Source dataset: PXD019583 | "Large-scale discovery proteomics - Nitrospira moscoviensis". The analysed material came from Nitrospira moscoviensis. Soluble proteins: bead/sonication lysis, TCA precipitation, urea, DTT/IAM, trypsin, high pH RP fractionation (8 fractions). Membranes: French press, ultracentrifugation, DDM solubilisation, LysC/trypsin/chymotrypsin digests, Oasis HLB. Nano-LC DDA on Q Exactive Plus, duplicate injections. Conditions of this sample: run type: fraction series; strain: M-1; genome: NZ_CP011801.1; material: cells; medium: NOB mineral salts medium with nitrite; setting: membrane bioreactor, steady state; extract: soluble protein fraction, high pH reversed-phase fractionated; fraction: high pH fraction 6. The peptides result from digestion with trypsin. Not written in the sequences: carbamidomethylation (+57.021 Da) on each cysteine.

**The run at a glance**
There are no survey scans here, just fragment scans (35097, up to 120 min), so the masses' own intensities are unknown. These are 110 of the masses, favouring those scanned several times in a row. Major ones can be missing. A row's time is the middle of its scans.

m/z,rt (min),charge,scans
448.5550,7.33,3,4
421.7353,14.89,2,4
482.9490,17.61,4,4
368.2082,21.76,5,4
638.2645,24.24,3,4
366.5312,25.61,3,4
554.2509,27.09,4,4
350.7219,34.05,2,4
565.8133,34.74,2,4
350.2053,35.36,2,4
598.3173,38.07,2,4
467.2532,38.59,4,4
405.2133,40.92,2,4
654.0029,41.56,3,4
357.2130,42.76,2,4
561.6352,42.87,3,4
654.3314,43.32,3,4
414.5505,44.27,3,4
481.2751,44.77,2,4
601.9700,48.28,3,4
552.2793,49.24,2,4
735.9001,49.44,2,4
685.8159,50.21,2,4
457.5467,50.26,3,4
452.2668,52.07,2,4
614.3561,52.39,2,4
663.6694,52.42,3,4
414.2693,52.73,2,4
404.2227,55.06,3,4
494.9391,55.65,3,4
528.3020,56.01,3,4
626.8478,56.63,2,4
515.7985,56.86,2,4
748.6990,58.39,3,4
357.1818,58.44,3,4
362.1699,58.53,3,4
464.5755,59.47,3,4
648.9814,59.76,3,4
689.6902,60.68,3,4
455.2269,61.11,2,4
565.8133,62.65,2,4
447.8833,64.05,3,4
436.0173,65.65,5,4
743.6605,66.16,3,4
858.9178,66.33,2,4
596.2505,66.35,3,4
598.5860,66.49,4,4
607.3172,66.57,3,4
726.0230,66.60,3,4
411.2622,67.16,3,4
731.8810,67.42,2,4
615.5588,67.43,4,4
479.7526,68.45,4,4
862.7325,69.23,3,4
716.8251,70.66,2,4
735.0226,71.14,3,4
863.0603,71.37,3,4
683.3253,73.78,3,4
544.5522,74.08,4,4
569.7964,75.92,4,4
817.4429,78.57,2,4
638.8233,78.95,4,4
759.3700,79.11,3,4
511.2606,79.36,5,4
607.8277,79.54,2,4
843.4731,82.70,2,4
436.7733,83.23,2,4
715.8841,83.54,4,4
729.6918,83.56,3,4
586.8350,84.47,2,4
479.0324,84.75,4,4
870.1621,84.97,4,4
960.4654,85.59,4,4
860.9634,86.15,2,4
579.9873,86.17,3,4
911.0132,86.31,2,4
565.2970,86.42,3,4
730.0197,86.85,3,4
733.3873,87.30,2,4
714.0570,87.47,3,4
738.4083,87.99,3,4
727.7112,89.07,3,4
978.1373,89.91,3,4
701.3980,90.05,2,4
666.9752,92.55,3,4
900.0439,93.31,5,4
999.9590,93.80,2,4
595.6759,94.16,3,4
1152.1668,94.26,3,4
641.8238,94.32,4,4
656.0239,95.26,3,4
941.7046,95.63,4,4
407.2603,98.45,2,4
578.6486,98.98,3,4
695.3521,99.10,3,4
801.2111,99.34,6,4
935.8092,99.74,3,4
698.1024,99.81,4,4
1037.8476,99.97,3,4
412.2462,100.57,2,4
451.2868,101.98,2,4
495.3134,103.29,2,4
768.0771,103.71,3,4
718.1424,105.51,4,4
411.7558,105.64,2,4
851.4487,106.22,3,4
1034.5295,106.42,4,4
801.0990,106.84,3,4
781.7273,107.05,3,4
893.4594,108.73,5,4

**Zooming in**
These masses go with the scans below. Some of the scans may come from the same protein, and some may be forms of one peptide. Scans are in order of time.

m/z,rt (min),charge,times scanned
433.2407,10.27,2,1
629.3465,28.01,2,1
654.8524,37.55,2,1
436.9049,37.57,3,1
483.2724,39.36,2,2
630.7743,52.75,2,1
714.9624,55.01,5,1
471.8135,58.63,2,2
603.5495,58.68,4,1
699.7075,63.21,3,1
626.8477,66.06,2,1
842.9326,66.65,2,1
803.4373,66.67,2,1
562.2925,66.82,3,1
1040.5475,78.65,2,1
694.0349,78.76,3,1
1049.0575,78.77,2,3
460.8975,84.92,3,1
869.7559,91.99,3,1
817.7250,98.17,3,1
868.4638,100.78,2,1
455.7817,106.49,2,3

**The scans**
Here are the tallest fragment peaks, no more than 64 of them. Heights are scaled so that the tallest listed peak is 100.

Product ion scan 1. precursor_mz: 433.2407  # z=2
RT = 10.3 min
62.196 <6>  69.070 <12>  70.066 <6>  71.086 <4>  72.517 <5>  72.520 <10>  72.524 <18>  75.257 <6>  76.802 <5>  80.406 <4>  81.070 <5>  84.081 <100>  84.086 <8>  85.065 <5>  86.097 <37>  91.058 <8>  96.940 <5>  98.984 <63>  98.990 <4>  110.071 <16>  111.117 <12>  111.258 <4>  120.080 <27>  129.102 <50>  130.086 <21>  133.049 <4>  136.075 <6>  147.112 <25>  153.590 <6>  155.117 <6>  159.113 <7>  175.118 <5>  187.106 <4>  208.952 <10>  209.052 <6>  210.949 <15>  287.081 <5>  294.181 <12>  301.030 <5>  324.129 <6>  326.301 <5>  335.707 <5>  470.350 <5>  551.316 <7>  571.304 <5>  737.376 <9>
Annotated peaks:
- y1, 147.112
- y2, 294.181
- y5, 551.316
- y7, 737.376
- y1-18, 129.102
- y1-17, 130.086
- K-17 immonium, 84.081
- L/I immonium, 86.097
- F immonium, 120.080
Peptide call: KADSGLFK
Certainty: 98%

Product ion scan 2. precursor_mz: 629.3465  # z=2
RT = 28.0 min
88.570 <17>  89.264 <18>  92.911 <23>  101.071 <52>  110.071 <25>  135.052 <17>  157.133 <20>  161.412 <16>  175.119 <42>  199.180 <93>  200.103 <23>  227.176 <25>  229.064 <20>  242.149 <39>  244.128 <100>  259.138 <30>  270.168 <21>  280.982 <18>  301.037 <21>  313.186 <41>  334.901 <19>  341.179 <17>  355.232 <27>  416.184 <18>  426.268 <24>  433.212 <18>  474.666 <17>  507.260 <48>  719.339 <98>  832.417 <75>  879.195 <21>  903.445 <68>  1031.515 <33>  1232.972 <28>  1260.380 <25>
Annotated peaks:
- y1, 175.119
- y4, 433.212
- y7, 719.339
- y8, 832.417
- y10, 1031.515
- b2, 227.176
- b3, 355.232
- b4, 426.268
- y4-17, 416.184
- y10-18^2, 507.260
- a2, 199.180
- int. QA, 200.103
- int. IQ, 242.149
- int. IQA, 313.186
- Q immonium, 101.071
Peptide call: IIQALGQTSGNR
Certainty: 99%

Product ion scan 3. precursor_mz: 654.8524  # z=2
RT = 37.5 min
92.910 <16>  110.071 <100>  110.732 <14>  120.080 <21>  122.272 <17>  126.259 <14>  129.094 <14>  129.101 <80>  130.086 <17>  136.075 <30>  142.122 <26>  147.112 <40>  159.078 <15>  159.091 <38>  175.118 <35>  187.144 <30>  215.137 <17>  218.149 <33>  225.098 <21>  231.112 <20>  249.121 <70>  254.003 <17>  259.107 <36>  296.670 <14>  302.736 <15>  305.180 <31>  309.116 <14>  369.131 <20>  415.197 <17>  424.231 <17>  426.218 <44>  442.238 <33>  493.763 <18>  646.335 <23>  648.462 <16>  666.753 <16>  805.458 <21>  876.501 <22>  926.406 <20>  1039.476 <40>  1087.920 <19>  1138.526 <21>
Annotated peaks:
- y1, 147.112
- y2, 218.149
- y3, 305.180
- y4, 442.238
- y7, 805.458
- y8, 876.501
- y1-18, 129.101
- y1-17, 130.086
- y4-18, 424.231
- b2-18, 259.107
- b4-18, 415.197
- b9-18^2, 493.763
- a2, 249.121
- precursor-17^2, 646.335
- int. HS, 225.098
- H immonium, 110.071
- F immonium, 120.080
Peptide call: EFGVAHLIHSAK
Certainty: 99%

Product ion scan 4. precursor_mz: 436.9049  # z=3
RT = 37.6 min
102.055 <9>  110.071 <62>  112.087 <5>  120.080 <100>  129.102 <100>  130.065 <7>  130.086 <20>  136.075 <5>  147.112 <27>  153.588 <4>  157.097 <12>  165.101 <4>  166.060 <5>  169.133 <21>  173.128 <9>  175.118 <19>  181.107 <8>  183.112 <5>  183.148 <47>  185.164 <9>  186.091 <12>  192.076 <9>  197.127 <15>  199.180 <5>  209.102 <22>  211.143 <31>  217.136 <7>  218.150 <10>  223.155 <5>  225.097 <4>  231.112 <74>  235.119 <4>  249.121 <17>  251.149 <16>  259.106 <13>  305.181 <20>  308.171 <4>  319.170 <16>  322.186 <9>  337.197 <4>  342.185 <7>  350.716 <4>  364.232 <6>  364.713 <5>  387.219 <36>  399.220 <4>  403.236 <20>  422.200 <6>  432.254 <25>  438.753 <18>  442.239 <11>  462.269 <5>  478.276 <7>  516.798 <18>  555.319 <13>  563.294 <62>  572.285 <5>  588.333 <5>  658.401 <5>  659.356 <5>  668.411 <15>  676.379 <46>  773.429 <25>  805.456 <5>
The same neutral mass as scan 3, in a different charge state and at about the same time. The peaks in common include scan 3's y1, y2, y3, y4 and y7.
Annotated peaks:
- y1, 147.112
- y2, 218.150
- y3, 305.181
- y4, 442.239
- y5, 555.319
- y6, 668.411
- y7, 805.456
- y7^2, 403.236
- y8^2, 438.753
- y10^2, 516.798
- y1-18, 129.102
- y1-17, 130.086
- b2-18, 259.106
- a1, 102.055
- a2, 249.121
- int. VAH, 308.171
- int. AHL, 322.186
- int. HLI, 364.232
- H immonium, 110.071
- F immonium, 120.080
Peptide call: EFGVAHLIHSAK
Certainty: 99%
Likely also present: VPLMIGSR [z=2] - y1 175.118, b2 197.127, y3 319.170, y4 432.254, y5 563.294, y6 676.379, y7 773.429

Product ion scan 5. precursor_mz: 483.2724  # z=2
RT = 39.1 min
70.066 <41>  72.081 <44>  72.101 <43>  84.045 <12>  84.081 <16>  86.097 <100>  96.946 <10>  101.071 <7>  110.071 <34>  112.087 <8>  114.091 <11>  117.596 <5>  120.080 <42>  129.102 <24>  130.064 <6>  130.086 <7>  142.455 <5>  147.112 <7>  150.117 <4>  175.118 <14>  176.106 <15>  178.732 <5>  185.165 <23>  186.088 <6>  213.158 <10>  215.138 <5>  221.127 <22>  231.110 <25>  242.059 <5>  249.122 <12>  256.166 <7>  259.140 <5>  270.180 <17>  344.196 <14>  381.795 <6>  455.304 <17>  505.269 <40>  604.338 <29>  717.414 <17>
Annotated peaks:
- y1, 175.118
- y5, 505.269
- y6, 604.338
- y7, 717.414
- b2, 249.122
- y2-17, 259.140
- b2-18, 231.110
- b3-18, 344.196
- a2, 221.127
- int. LV-28, 185.165
- int. LV, 213.158
- int. TL, 215.138
- int. LVG, 270.180
- V immonium, 72.081
- L/I immonium, 86.097
- R-17 immonium, 112.087
- F immonium, 120.080
Peptide call: FTLVGATTR
Certainty: 99%

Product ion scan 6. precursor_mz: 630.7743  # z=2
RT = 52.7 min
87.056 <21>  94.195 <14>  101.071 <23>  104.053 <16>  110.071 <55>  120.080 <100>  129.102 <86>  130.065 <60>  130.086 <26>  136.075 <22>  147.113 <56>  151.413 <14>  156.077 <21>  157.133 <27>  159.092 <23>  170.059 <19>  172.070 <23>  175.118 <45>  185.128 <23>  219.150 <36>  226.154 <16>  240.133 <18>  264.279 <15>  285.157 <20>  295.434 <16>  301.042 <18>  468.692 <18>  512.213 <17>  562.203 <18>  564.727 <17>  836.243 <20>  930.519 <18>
Annotated peaks: no ion series assigned
Peptide call: unidentified

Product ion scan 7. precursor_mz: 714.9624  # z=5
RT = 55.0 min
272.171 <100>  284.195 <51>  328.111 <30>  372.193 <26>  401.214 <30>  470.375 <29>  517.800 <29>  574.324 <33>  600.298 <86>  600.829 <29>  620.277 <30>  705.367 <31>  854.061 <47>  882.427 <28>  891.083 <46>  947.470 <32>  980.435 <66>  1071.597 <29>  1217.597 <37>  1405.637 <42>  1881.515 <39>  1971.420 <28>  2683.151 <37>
Annotated peaks:
- y2, 272.171
- y3, 401.214
- y8, 980.435
- y12, 1405.637
- b3, 284.195
Peptide call: AVILSAGGVIEPHHLHLSSSASPAQEPDHTEEPR picked at isotope +2
Certainty: 60%

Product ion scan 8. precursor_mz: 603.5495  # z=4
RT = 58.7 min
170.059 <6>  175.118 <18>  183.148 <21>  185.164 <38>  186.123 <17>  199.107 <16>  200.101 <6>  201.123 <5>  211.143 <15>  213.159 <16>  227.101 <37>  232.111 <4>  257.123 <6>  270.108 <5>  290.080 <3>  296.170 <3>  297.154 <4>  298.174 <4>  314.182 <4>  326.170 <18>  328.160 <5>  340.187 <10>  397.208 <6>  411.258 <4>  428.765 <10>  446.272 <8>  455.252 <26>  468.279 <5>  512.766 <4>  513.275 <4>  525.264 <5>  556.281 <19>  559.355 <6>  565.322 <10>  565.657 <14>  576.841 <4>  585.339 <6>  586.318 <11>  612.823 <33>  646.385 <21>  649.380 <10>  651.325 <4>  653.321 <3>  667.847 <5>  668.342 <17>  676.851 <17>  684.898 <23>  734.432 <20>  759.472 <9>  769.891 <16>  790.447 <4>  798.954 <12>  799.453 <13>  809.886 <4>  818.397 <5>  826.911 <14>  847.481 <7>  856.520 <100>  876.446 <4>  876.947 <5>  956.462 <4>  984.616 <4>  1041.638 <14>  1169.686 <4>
Annotated peaks:
- y1, 175.118
- y3, 468.279
- y7^2, 455.252
- y8^2, 512.766
- y9^2, 556.281
- y10^2, 612.823
- y11^2, 676.851
- y12^2, 769.891
- y13^2, 826.911
- y14^2, 876.446
- y15^2, 956.462
- b2, 213.159
- y5-17, 651.325
- y5-17^2, 326.170
- y11-18^2, 667.847
- y11-17^2, 668.342
- y13-17^2, 818.397
- a2, 185.164
- y14^2 iso1, 876.947
Peptide call: LVASECVNWQLSDLQAEHRR
Certainty: 99%
Likely also present: LPEVAGAQGKPLSISALR [z=3] - b2 211.143, b3 340.187, y4 446.272, y5 559.355, y6 646.385, y7 759.472, y8 856.520, y9 984.616, y10 1041.638

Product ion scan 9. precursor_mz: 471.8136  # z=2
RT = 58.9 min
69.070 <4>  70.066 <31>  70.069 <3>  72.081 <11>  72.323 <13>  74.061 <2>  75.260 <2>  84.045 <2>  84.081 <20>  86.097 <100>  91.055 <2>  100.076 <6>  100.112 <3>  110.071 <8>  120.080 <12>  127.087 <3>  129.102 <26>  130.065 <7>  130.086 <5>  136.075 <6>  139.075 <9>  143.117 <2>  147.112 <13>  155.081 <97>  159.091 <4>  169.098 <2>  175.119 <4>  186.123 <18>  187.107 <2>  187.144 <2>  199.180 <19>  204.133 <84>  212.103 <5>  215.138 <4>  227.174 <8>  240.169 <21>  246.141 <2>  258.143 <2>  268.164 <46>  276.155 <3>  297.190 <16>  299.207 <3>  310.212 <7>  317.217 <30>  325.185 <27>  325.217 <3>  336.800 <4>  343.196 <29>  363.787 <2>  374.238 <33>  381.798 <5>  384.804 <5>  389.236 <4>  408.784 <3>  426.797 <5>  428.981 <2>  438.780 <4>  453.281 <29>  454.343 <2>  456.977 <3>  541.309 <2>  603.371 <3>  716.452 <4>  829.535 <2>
Annotated peaks:
- y1, 147.112
- y2, 276.155
- y3, 389.236
- y5, 603.371
- y6, 716.452
- y7, 829.535
- b2, 227.174
- y1-18, 129.102
- y1-17, 130.086
- y2-18, 258.143
- a2, 199.180
- T immonium, 74.061
- E-18 immonium, 84.045
- K-17 immonium, 84.081
- L/I immonium, 86.097
Peptide call: ILLTIIEK
Certainty: 99%

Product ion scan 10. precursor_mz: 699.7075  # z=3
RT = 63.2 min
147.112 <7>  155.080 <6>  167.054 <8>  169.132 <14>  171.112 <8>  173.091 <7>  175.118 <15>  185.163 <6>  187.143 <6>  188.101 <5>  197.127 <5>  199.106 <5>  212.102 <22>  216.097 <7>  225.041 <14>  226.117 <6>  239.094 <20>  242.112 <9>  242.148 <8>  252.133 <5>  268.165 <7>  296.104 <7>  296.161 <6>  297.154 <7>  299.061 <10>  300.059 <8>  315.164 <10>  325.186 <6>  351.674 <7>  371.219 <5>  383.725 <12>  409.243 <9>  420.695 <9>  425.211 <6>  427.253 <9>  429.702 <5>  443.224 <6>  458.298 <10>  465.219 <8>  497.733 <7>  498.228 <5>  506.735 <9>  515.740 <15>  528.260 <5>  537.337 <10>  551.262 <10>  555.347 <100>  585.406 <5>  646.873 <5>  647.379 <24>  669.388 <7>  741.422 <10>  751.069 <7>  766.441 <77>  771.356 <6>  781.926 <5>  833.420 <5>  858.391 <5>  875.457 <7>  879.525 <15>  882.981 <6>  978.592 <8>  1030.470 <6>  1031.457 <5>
Annotated peaks:
- y1, 147.112
- y4, 458.298
- y5, 555.347
- y6, 669.388
- y7, 766.441
- y7^2, 383.725
- y8, 879.525
- y9, 978.592
- b2, 216.097
- b3, 315.164
- b4, 443.224
- y5-18, 537.337
- y18-18^2, 882.981
- b3-18, 297.154
- b4-18, 425.211
- b8-18, 771.356
- b9-18, 858.391
- b11-18, 1030.470
- b11-17, 1031.457
- a2, 188.101
- int. AT-18, 155.080
- int. AV, 171.112
- int. AT, 173.091
- int. PT, 199.106
- int. PN, 212.102
- int. PPT, 296.161
- int. IPN, 325.186
- int. PPTI, 409.243
Peptide call: QSVQSATSSATAVIPNPPTIK
Certainty: 99%

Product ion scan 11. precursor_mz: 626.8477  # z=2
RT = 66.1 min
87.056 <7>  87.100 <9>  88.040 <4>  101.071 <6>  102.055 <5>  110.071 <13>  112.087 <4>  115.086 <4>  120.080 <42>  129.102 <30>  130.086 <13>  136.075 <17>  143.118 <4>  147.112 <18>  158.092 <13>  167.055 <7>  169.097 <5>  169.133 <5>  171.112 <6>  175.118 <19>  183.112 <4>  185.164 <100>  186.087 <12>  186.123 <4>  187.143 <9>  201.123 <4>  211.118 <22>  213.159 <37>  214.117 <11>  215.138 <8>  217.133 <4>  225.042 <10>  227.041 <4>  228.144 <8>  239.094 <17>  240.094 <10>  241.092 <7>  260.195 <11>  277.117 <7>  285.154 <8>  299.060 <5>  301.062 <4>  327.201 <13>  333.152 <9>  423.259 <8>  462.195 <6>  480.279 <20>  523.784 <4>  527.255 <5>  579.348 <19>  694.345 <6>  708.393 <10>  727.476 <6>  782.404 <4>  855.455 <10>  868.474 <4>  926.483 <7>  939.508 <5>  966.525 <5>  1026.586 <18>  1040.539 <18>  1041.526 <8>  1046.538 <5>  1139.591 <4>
Annotated peaks:
- y1, 147.112
- y2, 260.195
- y3, 423.259
- y4, 480.279
- y5, 579.348
- y6, 708.393
- y7, 855.455
- y8, 926.483
- y9, 1040.539
- y10, 1139.591
- b2, 213.159
- b3, 327.201
- y1-18, 129.102
- y1-17, 130.086
- a2, 185.164
- int. NA-28, 158.092
- int. NA, 186.087
- int. VN-28, 186.123
- int. VN, 214.117
- int. FE, 277.117
- int. VNA, 285.154
- int. NAF, 333.152
- int. NAFE, 462.195
- N immonium, 87.056
- E immonium, 102.055
- F immonium, 120.080
- Y immonium, 136.075
Peptide call: IVNAFEVGYLK
Certainty: 99%

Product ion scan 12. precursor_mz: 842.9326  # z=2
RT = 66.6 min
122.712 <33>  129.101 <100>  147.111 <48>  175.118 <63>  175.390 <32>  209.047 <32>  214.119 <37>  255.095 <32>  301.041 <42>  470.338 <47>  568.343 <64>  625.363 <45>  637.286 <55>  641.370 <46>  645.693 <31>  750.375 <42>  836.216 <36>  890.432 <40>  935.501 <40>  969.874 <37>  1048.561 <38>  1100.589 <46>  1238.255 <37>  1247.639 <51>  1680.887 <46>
Annotated peaks:
- y1, 147.111
- y6, 568.343
- y7, 625.363
- y9, 935.501
- y10, 1048.561
- b6, 637.286
- b7, 750.375
- y1-18, 129.101
Peptide call: EALDHAIFYGPPGLGK
Certainty: 90%

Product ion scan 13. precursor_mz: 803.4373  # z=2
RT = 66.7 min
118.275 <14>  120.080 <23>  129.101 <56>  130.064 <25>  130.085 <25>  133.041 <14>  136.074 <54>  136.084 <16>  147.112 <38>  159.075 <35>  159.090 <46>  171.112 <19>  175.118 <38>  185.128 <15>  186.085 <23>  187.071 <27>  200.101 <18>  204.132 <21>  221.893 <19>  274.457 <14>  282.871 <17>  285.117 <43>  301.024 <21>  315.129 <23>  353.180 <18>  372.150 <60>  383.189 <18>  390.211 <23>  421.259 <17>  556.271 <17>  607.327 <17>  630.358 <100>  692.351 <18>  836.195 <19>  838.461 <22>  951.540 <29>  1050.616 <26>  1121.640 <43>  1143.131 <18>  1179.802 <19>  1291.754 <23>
Annotated peaks:
- y1, 147.112
- y5, 630.358
- y7, 838.461
- y8, 951.540
- y9, 1050.616
- y10, 1121.640
- y12, 1291.754
- b2, 187.071
- b3, 315.129
- b4, 372.150
- b6, 556.271
- y1-18, 129.101
- y1-17, 130.085
- a2, 159.075
- int. GL, 171.112
- int. LA, 185.128
- int. QG, 186.085
- int. AQ, 200.101
- W immonium, 159.090
Peptide call: DAQGLAVLAHPTWVK
Certainty: 99%

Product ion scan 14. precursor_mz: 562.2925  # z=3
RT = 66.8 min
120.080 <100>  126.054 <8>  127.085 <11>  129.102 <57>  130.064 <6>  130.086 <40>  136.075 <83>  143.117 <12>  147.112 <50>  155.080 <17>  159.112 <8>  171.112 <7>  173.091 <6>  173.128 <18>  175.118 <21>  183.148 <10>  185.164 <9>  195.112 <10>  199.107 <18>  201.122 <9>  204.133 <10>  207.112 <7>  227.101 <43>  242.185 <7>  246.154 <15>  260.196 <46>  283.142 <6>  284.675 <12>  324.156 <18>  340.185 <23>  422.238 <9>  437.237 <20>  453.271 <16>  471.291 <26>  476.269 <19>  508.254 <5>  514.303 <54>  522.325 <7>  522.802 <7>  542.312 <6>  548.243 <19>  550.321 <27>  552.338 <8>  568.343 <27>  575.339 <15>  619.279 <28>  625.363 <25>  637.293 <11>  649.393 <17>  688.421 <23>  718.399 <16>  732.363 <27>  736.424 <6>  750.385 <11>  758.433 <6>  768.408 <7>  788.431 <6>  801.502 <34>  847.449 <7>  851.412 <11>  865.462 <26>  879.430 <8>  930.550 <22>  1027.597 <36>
The same neutral mass as scan 12, in a different charge state and at about the same time. Shared peaks include that scan's b6, y1, y6 and y7.
Annotated peaks:
- y1, 147.112
- y2, 204.133
- y3^2, 159.112
- y5, 471.291
- y6, 568.343
- y6^2, 284.675
- y7, 625.363
- y8, 788.431
- b6, 637.293
- y1-18, 129.102
- y1-17, 130.086
- b5-18, 548.243
- b6-18, 619.279
- b7-18, 732.363
- b8-18, 879.430
- a2, 173.091
- int. PPGLG, 422.238
- F immonium, 120.080
- Y immonium, 136.075
Peptide call: EALDHAIFYGPPGLGK
Certainty: 99%

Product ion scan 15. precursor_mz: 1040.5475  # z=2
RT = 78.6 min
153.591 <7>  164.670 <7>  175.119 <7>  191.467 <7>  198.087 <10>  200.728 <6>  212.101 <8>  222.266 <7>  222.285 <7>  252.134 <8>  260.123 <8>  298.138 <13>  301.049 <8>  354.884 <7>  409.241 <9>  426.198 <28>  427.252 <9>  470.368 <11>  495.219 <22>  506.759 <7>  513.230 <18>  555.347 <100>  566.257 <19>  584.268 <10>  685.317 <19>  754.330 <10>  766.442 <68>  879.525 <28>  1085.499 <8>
Against scan 10, the neutral mass is about 17.02 Da lighter. Shared peaks include scan 10's y5, y7 and y8. Moved by the same mass: scan 10's b3 to 298.138, b4 to 426.198.
Annotated peaks:
- y5, 555.347
- y7, 766.442
- y8, 879.525
- b3, 298.138
- b4, 426.198
- b5, 513.230
- b6, 584.268
- b7, 685.317
- b5-18, 495.219
- b6-18, 566.257
- b8-18, 754.330
- int. PN, 212.101
- int. SAT, 260.123
- int. PPTI, 409.241
Peptide call: (-17.03)-QSVQSATSSATAVIPNPPTIK
Certainty: 90%

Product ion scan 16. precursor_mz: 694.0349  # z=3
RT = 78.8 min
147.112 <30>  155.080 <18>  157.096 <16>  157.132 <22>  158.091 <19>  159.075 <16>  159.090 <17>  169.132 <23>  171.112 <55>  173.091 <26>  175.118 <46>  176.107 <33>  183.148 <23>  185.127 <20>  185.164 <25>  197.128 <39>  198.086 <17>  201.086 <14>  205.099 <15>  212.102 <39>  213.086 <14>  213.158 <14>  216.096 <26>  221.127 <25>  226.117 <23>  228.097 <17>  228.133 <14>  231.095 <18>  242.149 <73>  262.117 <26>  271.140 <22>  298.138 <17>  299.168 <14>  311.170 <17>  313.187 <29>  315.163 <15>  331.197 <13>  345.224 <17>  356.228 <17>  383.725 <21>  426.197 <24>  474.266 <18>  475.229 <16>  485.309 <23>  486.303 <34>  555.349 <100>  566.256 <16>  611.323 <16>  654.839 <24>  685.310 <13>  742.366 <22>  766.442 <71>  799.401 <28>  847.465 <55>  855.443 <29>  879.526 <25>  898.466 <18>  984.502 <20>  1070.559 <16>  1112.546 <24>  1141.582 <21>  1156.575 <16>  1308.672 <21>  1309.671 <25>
The same neutral mass as scan 15, in a different charge state and at about the same time. Shared peaks include that scan's b3, b4, b7, y5, y7 and y8.
Annotated peaks:
- y1, 147.112
- y5, 555.349
- y7, 766.442
- y7^2, 383.725
- y8, 879.526
- b3, 298.138
- b4, 426.197
- b7, 685.310
- b6-18, 566.256
Peptide call: (-17.03)-QSVQSATSSATAVIPNPPTIK
Certainty: 90%

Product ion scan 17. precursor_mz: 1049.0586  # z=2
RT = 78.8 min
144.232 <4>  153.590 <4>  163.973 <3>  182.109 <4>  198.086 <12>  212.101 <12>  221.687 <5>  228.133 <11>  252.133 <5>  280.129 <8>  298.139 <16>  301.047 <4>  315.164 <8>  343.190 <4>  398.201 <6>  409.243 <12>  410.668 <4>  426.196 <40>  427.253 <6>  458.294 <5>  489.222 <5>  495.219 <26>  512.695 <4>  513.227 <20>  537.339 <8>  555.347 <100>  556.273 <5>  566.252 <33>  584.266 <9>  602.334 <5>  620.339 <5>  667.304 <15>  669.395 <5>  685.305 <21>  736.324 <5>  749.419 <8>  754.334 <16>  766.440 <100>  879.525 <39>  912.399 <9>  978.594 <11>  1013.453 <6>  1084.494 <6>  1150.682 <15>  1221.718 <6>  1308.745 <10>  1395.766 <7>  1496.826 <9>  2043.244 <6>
Same neutral mass as scan 10, in a different charge state, but 16 min later. The peaks in common include scan 10's b3, y4, y5, y6, y7, y8 and y9.
Annotated peaks:
- y4, 458.294
- y5, 555.347
- y6, 669.395
- y7, 766.440
- y8, 879.525
- y9, 978.594
- y11, 1150.682
- y12, 1221.718
- y13, 1308.745
- y14, 1395.766
- y15, 1496.826
- b3, 315.164
- y5-18, 537.339
- y7-17, 749.419
- b2-18, 198.086
- b3-17, 298.139
- b4-17, 426.196
- b5-17, 513.227
- b6-17, 584.266
- b7-17, 685.305
- int. PN, 212.101
- int. VQ, 228.133
- int. PPTI, 409.243
- int. PNPPTI, 620.339
Peptide call: QSVQSATSSATAVIPNPPTIK
Certainty: 99%

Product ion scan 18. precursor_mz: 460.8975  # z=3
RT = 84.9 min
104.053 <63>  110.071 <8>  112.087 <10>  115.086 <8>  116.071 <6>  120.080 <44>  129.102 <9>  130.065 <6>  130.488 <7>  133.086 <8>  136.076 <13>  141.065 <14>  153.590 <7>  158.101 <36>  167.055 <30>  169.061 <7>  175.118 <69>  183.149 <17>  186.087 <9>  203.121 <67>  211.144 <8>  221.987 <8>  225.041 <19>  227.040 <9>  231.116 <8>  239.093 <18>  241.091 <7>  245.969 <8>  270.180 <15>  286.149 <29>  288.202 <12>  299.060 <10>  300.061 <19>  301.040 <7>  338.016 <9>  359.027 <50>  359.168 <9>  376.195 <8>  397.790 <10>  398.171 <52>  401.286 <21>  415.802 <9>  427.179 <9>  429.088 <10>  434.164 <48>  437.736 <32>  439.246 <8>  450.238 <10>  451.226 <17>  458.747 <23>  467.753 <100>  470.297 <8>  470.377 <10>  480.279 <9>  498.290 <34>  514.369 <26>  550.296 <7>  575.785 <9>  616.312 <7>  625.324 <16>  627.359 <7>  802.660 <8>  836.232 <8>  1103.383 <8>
Annotated peaks:
- y1, 175.118
- y2, 288.202
- y3, 401.286
- y4, 514.369
- y8^2, 467.753
- y10^2, 575.785
- y11^2, 625.324
- b2, 231.116
- y8-18^2, 458.747
- a2, 203.121
- M immonium, 104.053
- R-17 immonium, 112.087
Peptide call: MVTDPIGDLLIR, carrying a calcium ion in place of two protons (+37.947 Da) at an undetermined site
Certainty: 90%

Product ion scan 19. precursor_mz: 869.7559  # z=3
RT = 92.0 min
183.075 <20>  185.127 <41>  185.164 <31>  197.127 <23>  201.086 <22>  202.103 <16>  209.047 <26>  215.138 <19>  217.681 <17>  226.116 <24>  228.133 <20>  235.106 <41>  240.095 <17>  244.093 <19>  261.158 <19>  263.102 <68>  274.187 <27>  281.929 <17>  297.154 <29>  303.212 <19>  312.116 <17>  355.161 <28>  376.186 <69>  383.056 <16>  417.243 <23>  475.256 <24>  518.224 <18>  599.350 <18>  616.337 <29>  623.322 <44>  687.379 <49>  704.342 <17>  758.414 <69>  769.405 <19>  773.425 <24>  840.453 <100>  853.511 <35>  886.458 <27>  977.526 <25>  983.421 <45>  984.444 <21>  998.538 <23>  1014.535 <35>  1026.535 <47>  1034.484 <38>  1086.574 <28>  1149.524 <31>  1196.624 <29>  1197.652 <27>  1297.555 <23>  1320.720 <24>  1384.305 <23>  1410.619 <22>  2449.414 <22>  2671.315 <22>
Annotated peaks:
- y2, 303.212
- y8, 983.421
- y11, 1297.555
- y12, 1410.619
- b8, 840.453
- b9, 1026.535
- b11, 1196.624
- a9, 998.538
Peptide call: RVAEEALAWLGIDQAGFDDMDRK picked at isotope +1
Certainty: 90%

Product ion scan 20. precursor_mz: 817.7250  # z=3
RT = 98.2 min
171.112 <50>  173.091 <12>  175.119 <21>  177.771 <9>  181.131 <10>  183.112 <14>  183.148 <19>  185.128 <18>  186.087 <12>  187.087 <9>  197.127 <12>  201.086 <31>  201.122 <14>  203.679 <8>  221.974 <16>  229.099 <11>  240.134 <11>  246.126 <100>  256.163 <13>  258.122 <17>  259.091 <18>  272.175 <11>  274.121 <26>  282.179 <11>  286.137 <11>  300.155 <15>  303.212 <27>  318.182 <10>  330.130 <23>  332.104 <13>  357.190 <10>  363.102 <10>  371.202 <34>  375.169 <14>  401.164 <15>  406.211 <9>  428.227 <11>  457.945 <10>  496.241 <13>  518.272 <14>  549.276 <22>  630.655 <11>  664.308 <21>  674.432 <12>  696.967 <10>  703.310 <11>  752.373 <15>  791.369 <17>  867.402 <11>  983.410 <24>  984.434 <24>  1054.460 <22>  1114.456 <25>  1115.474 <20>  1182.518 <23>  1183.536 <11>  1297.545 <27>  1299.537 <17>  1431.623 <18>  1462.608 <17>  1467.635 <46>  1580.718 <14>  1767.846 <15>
Annotated peaks:
- y2, 303.212
- y4, 549.276
- y5, 664.308
- y8, 983.410
- y9, 1054.460
- y10, 1182.518
- y11, 1297.545
- y13, 1467.635
- y14, 1580.718
- b2, 171.112
- b3, 300.155
- int. ALA, 256.163
- int. GID, 286.137
- int. AEE, 330.130
- int. WLG, 357.190
- int. AEEA, 401.164
- int. AWLG, 428.227
Peptide call: VAEEALAWLGIDQAGFDDMDRK picked at isotope +1
Certainty: 99%

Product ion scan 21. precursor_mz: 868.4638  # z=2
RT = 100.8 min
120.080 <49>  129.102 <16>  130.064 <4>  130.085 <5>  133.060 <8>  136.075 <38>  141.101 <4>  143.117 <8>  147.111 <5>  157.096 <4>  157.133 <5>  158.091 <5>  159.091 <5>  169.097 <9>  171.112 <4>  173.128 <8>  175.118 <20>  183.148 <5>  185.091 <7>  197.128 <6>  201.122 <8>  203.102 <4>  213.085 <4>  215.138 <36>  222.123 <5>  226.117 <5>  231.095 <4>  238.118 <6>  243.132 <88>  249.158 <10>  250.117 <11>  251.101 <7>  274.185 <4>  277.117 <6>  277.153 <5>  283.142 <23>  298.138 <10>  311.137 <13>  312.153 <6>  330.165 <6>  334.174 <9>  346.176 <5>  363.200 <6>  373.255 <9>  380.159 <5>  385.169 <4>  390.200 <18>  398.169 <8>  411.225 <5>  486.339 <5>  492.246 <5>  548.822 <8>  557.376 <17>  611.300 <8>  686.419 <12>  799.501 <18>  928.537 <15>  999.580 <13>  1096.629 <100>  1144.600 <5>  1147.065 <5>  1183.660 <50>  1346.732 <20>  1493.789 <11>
Annotated peaks:
- y1, 175.118
- y2, 274.185
- y3, 373.255
- y4, 486.339
- y5, 557.376
- y6, 686.419
- y7, 799.501
- y8, 928.537
- y9, 999.580
- y10, 1096.629
- y10^2, 548.822
- y11, 1183.660
- y12, 1346.732
- y13, 1493.789
- b2, 243.132
- b3, 390.200
- y1-17, 158.091
- a2, 215.138
- int. PA-28, 141.101
- int. SP-28, 157.096
- int. PA, 169.097
- int. SP, 185.091
- int. YS, 251.101
- int. EF, 277.117
- int. FY-28, 283.142
- int. PAE, 298.138
- int. FY, 311.137
- int. FYS-18, 380.159
- int. SPAE, 385.169
- int. FYS, 398.169
- int. PAEL, 411.225
- int. PAELEA, 611.300
- F immonium, 120.080
- Y immonium, 136.075
Peptide call: LEFYSPAELEAIVVR
Certainty: 99%

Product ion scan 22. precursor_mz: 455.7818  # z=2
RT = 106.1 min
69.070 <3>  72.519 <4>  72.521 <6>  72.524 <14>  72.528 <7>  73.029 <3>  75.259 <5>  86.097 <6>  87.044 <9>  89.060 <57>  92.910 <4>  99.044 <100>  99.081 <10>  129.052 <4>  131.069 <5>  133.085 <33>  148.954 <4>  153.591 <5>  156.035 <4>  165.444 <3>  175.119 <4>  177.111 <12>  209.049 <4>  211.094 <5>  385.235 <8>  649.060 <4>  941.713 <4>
Annotated peaks: no ion series assigned
Peptide call: unassigned

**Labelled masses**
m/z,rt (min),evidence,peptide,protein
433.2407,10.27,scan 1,KADSGLFK,Uncharacterized protein (A0A0K2GHC7)
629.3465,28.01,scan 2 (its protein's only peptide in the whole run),IIQALGQTSGNR,Sensory sigma-54 dependent transcriptional regulator (A0A0K2GHD5) (rests on one peptide)
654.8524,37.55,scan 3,EFGVAHLIHSAK,"Putative HAD-like hydrolase, purine nucleotidase (A0A0K2GK28)"
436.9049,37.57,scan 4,EFGVAHLIHSAK,"Putative HAD-like hydrolase, purine nucleotidase (A0A0K2GK28)"
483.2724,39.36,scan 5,FTLVGATTR,ruvB
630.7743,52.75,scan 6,no label,-
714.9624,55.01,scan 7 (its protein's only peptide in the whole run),AVILSAGGVIEPHHLHLSSSASPAQEPDHTEEPR picked at isotope +2 (uncertain),"Sigma-54 dependent transcriptional regulator (A0A0K2GEB8), if the peptide is right (rests on one peptide)"
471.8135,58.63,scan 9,ILLTIIEK,ruvB
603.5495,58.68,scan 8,LVASECVNWQLSDLQAEHRR,Uncharacterized protein (A0A0K2GHC7)
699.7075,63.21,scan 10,QSVQSATSSATAVIPNPPTIK,Uncharacterized protein (A0A0K2GHC7)
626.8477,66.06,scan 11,IVNAFEVGYLK,"Putative HAD-like hydrolase, purine nucleotidase (A0A0K2GK28)"
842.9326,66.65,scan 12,EALDHAIFYGPPGLGK,ruvB
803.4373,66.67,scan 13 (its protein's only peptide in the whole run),DAQGLAVLAHPTWVK,trpH (rests on one peptide)
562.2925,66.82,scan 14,EALDHAIFYGPPGLGK,ruvB
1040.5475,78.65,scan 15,(-17.03)-QSVQSATSSATAVIPNPPTIK,Uncharacterized protein (A0A0K2GHC7)
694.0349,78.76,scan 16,(-17.03)-QSVQSATSSATAVIPNPPTIK,Uncharacterized protein (A0A0K2GHC7)
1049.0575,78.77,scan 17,QSVQSATSSATAVIPNPPTIK,Uncharacterized protein (A0A0K2GHC7)
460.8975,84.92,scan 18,MVTDPIGDLLIR with a calcium ion in place of two protons (+37.947 Da) (unlocalised),rpsH
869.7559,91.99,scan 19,RVAEEALAWLGIDQAGFDDMDRK picked at isotope +1,ruvB
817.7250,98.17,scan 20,VAEEALAWLGIDQAGFDDMDRK picked at isotope +1,ruvB
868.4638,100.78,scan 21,LEFYSPAELEAIVVR,ruvB
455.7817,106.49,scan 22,no label,-

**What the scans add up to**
- Scans 1, 8, 10, 15, 16 and 17: 3 peptides of Uncharacterized protein (NITMOv2_3625, A0A0K2GHC7). These scans cover residues 19-39, 118-137 and 246-253 of its 337 residues.
- Scans 3, 4 and 11: 2 peptides of Putative HAD-like hydrolase, purine nucleotidase (NITMOv2_4584, A0A0K2GK28). These scans cover residues 147-157 and 192-203 of its 232 residues.
- Scans 5, 9, 12, 14, 19, 20 and 21: 6 peptides of Holliday junction branch migration complex subunit RuvB (ruvB, A0A0K2G7E4). These scans cover residues 51-66, 153-161, 179-193 and 243-273 of its 334 residues.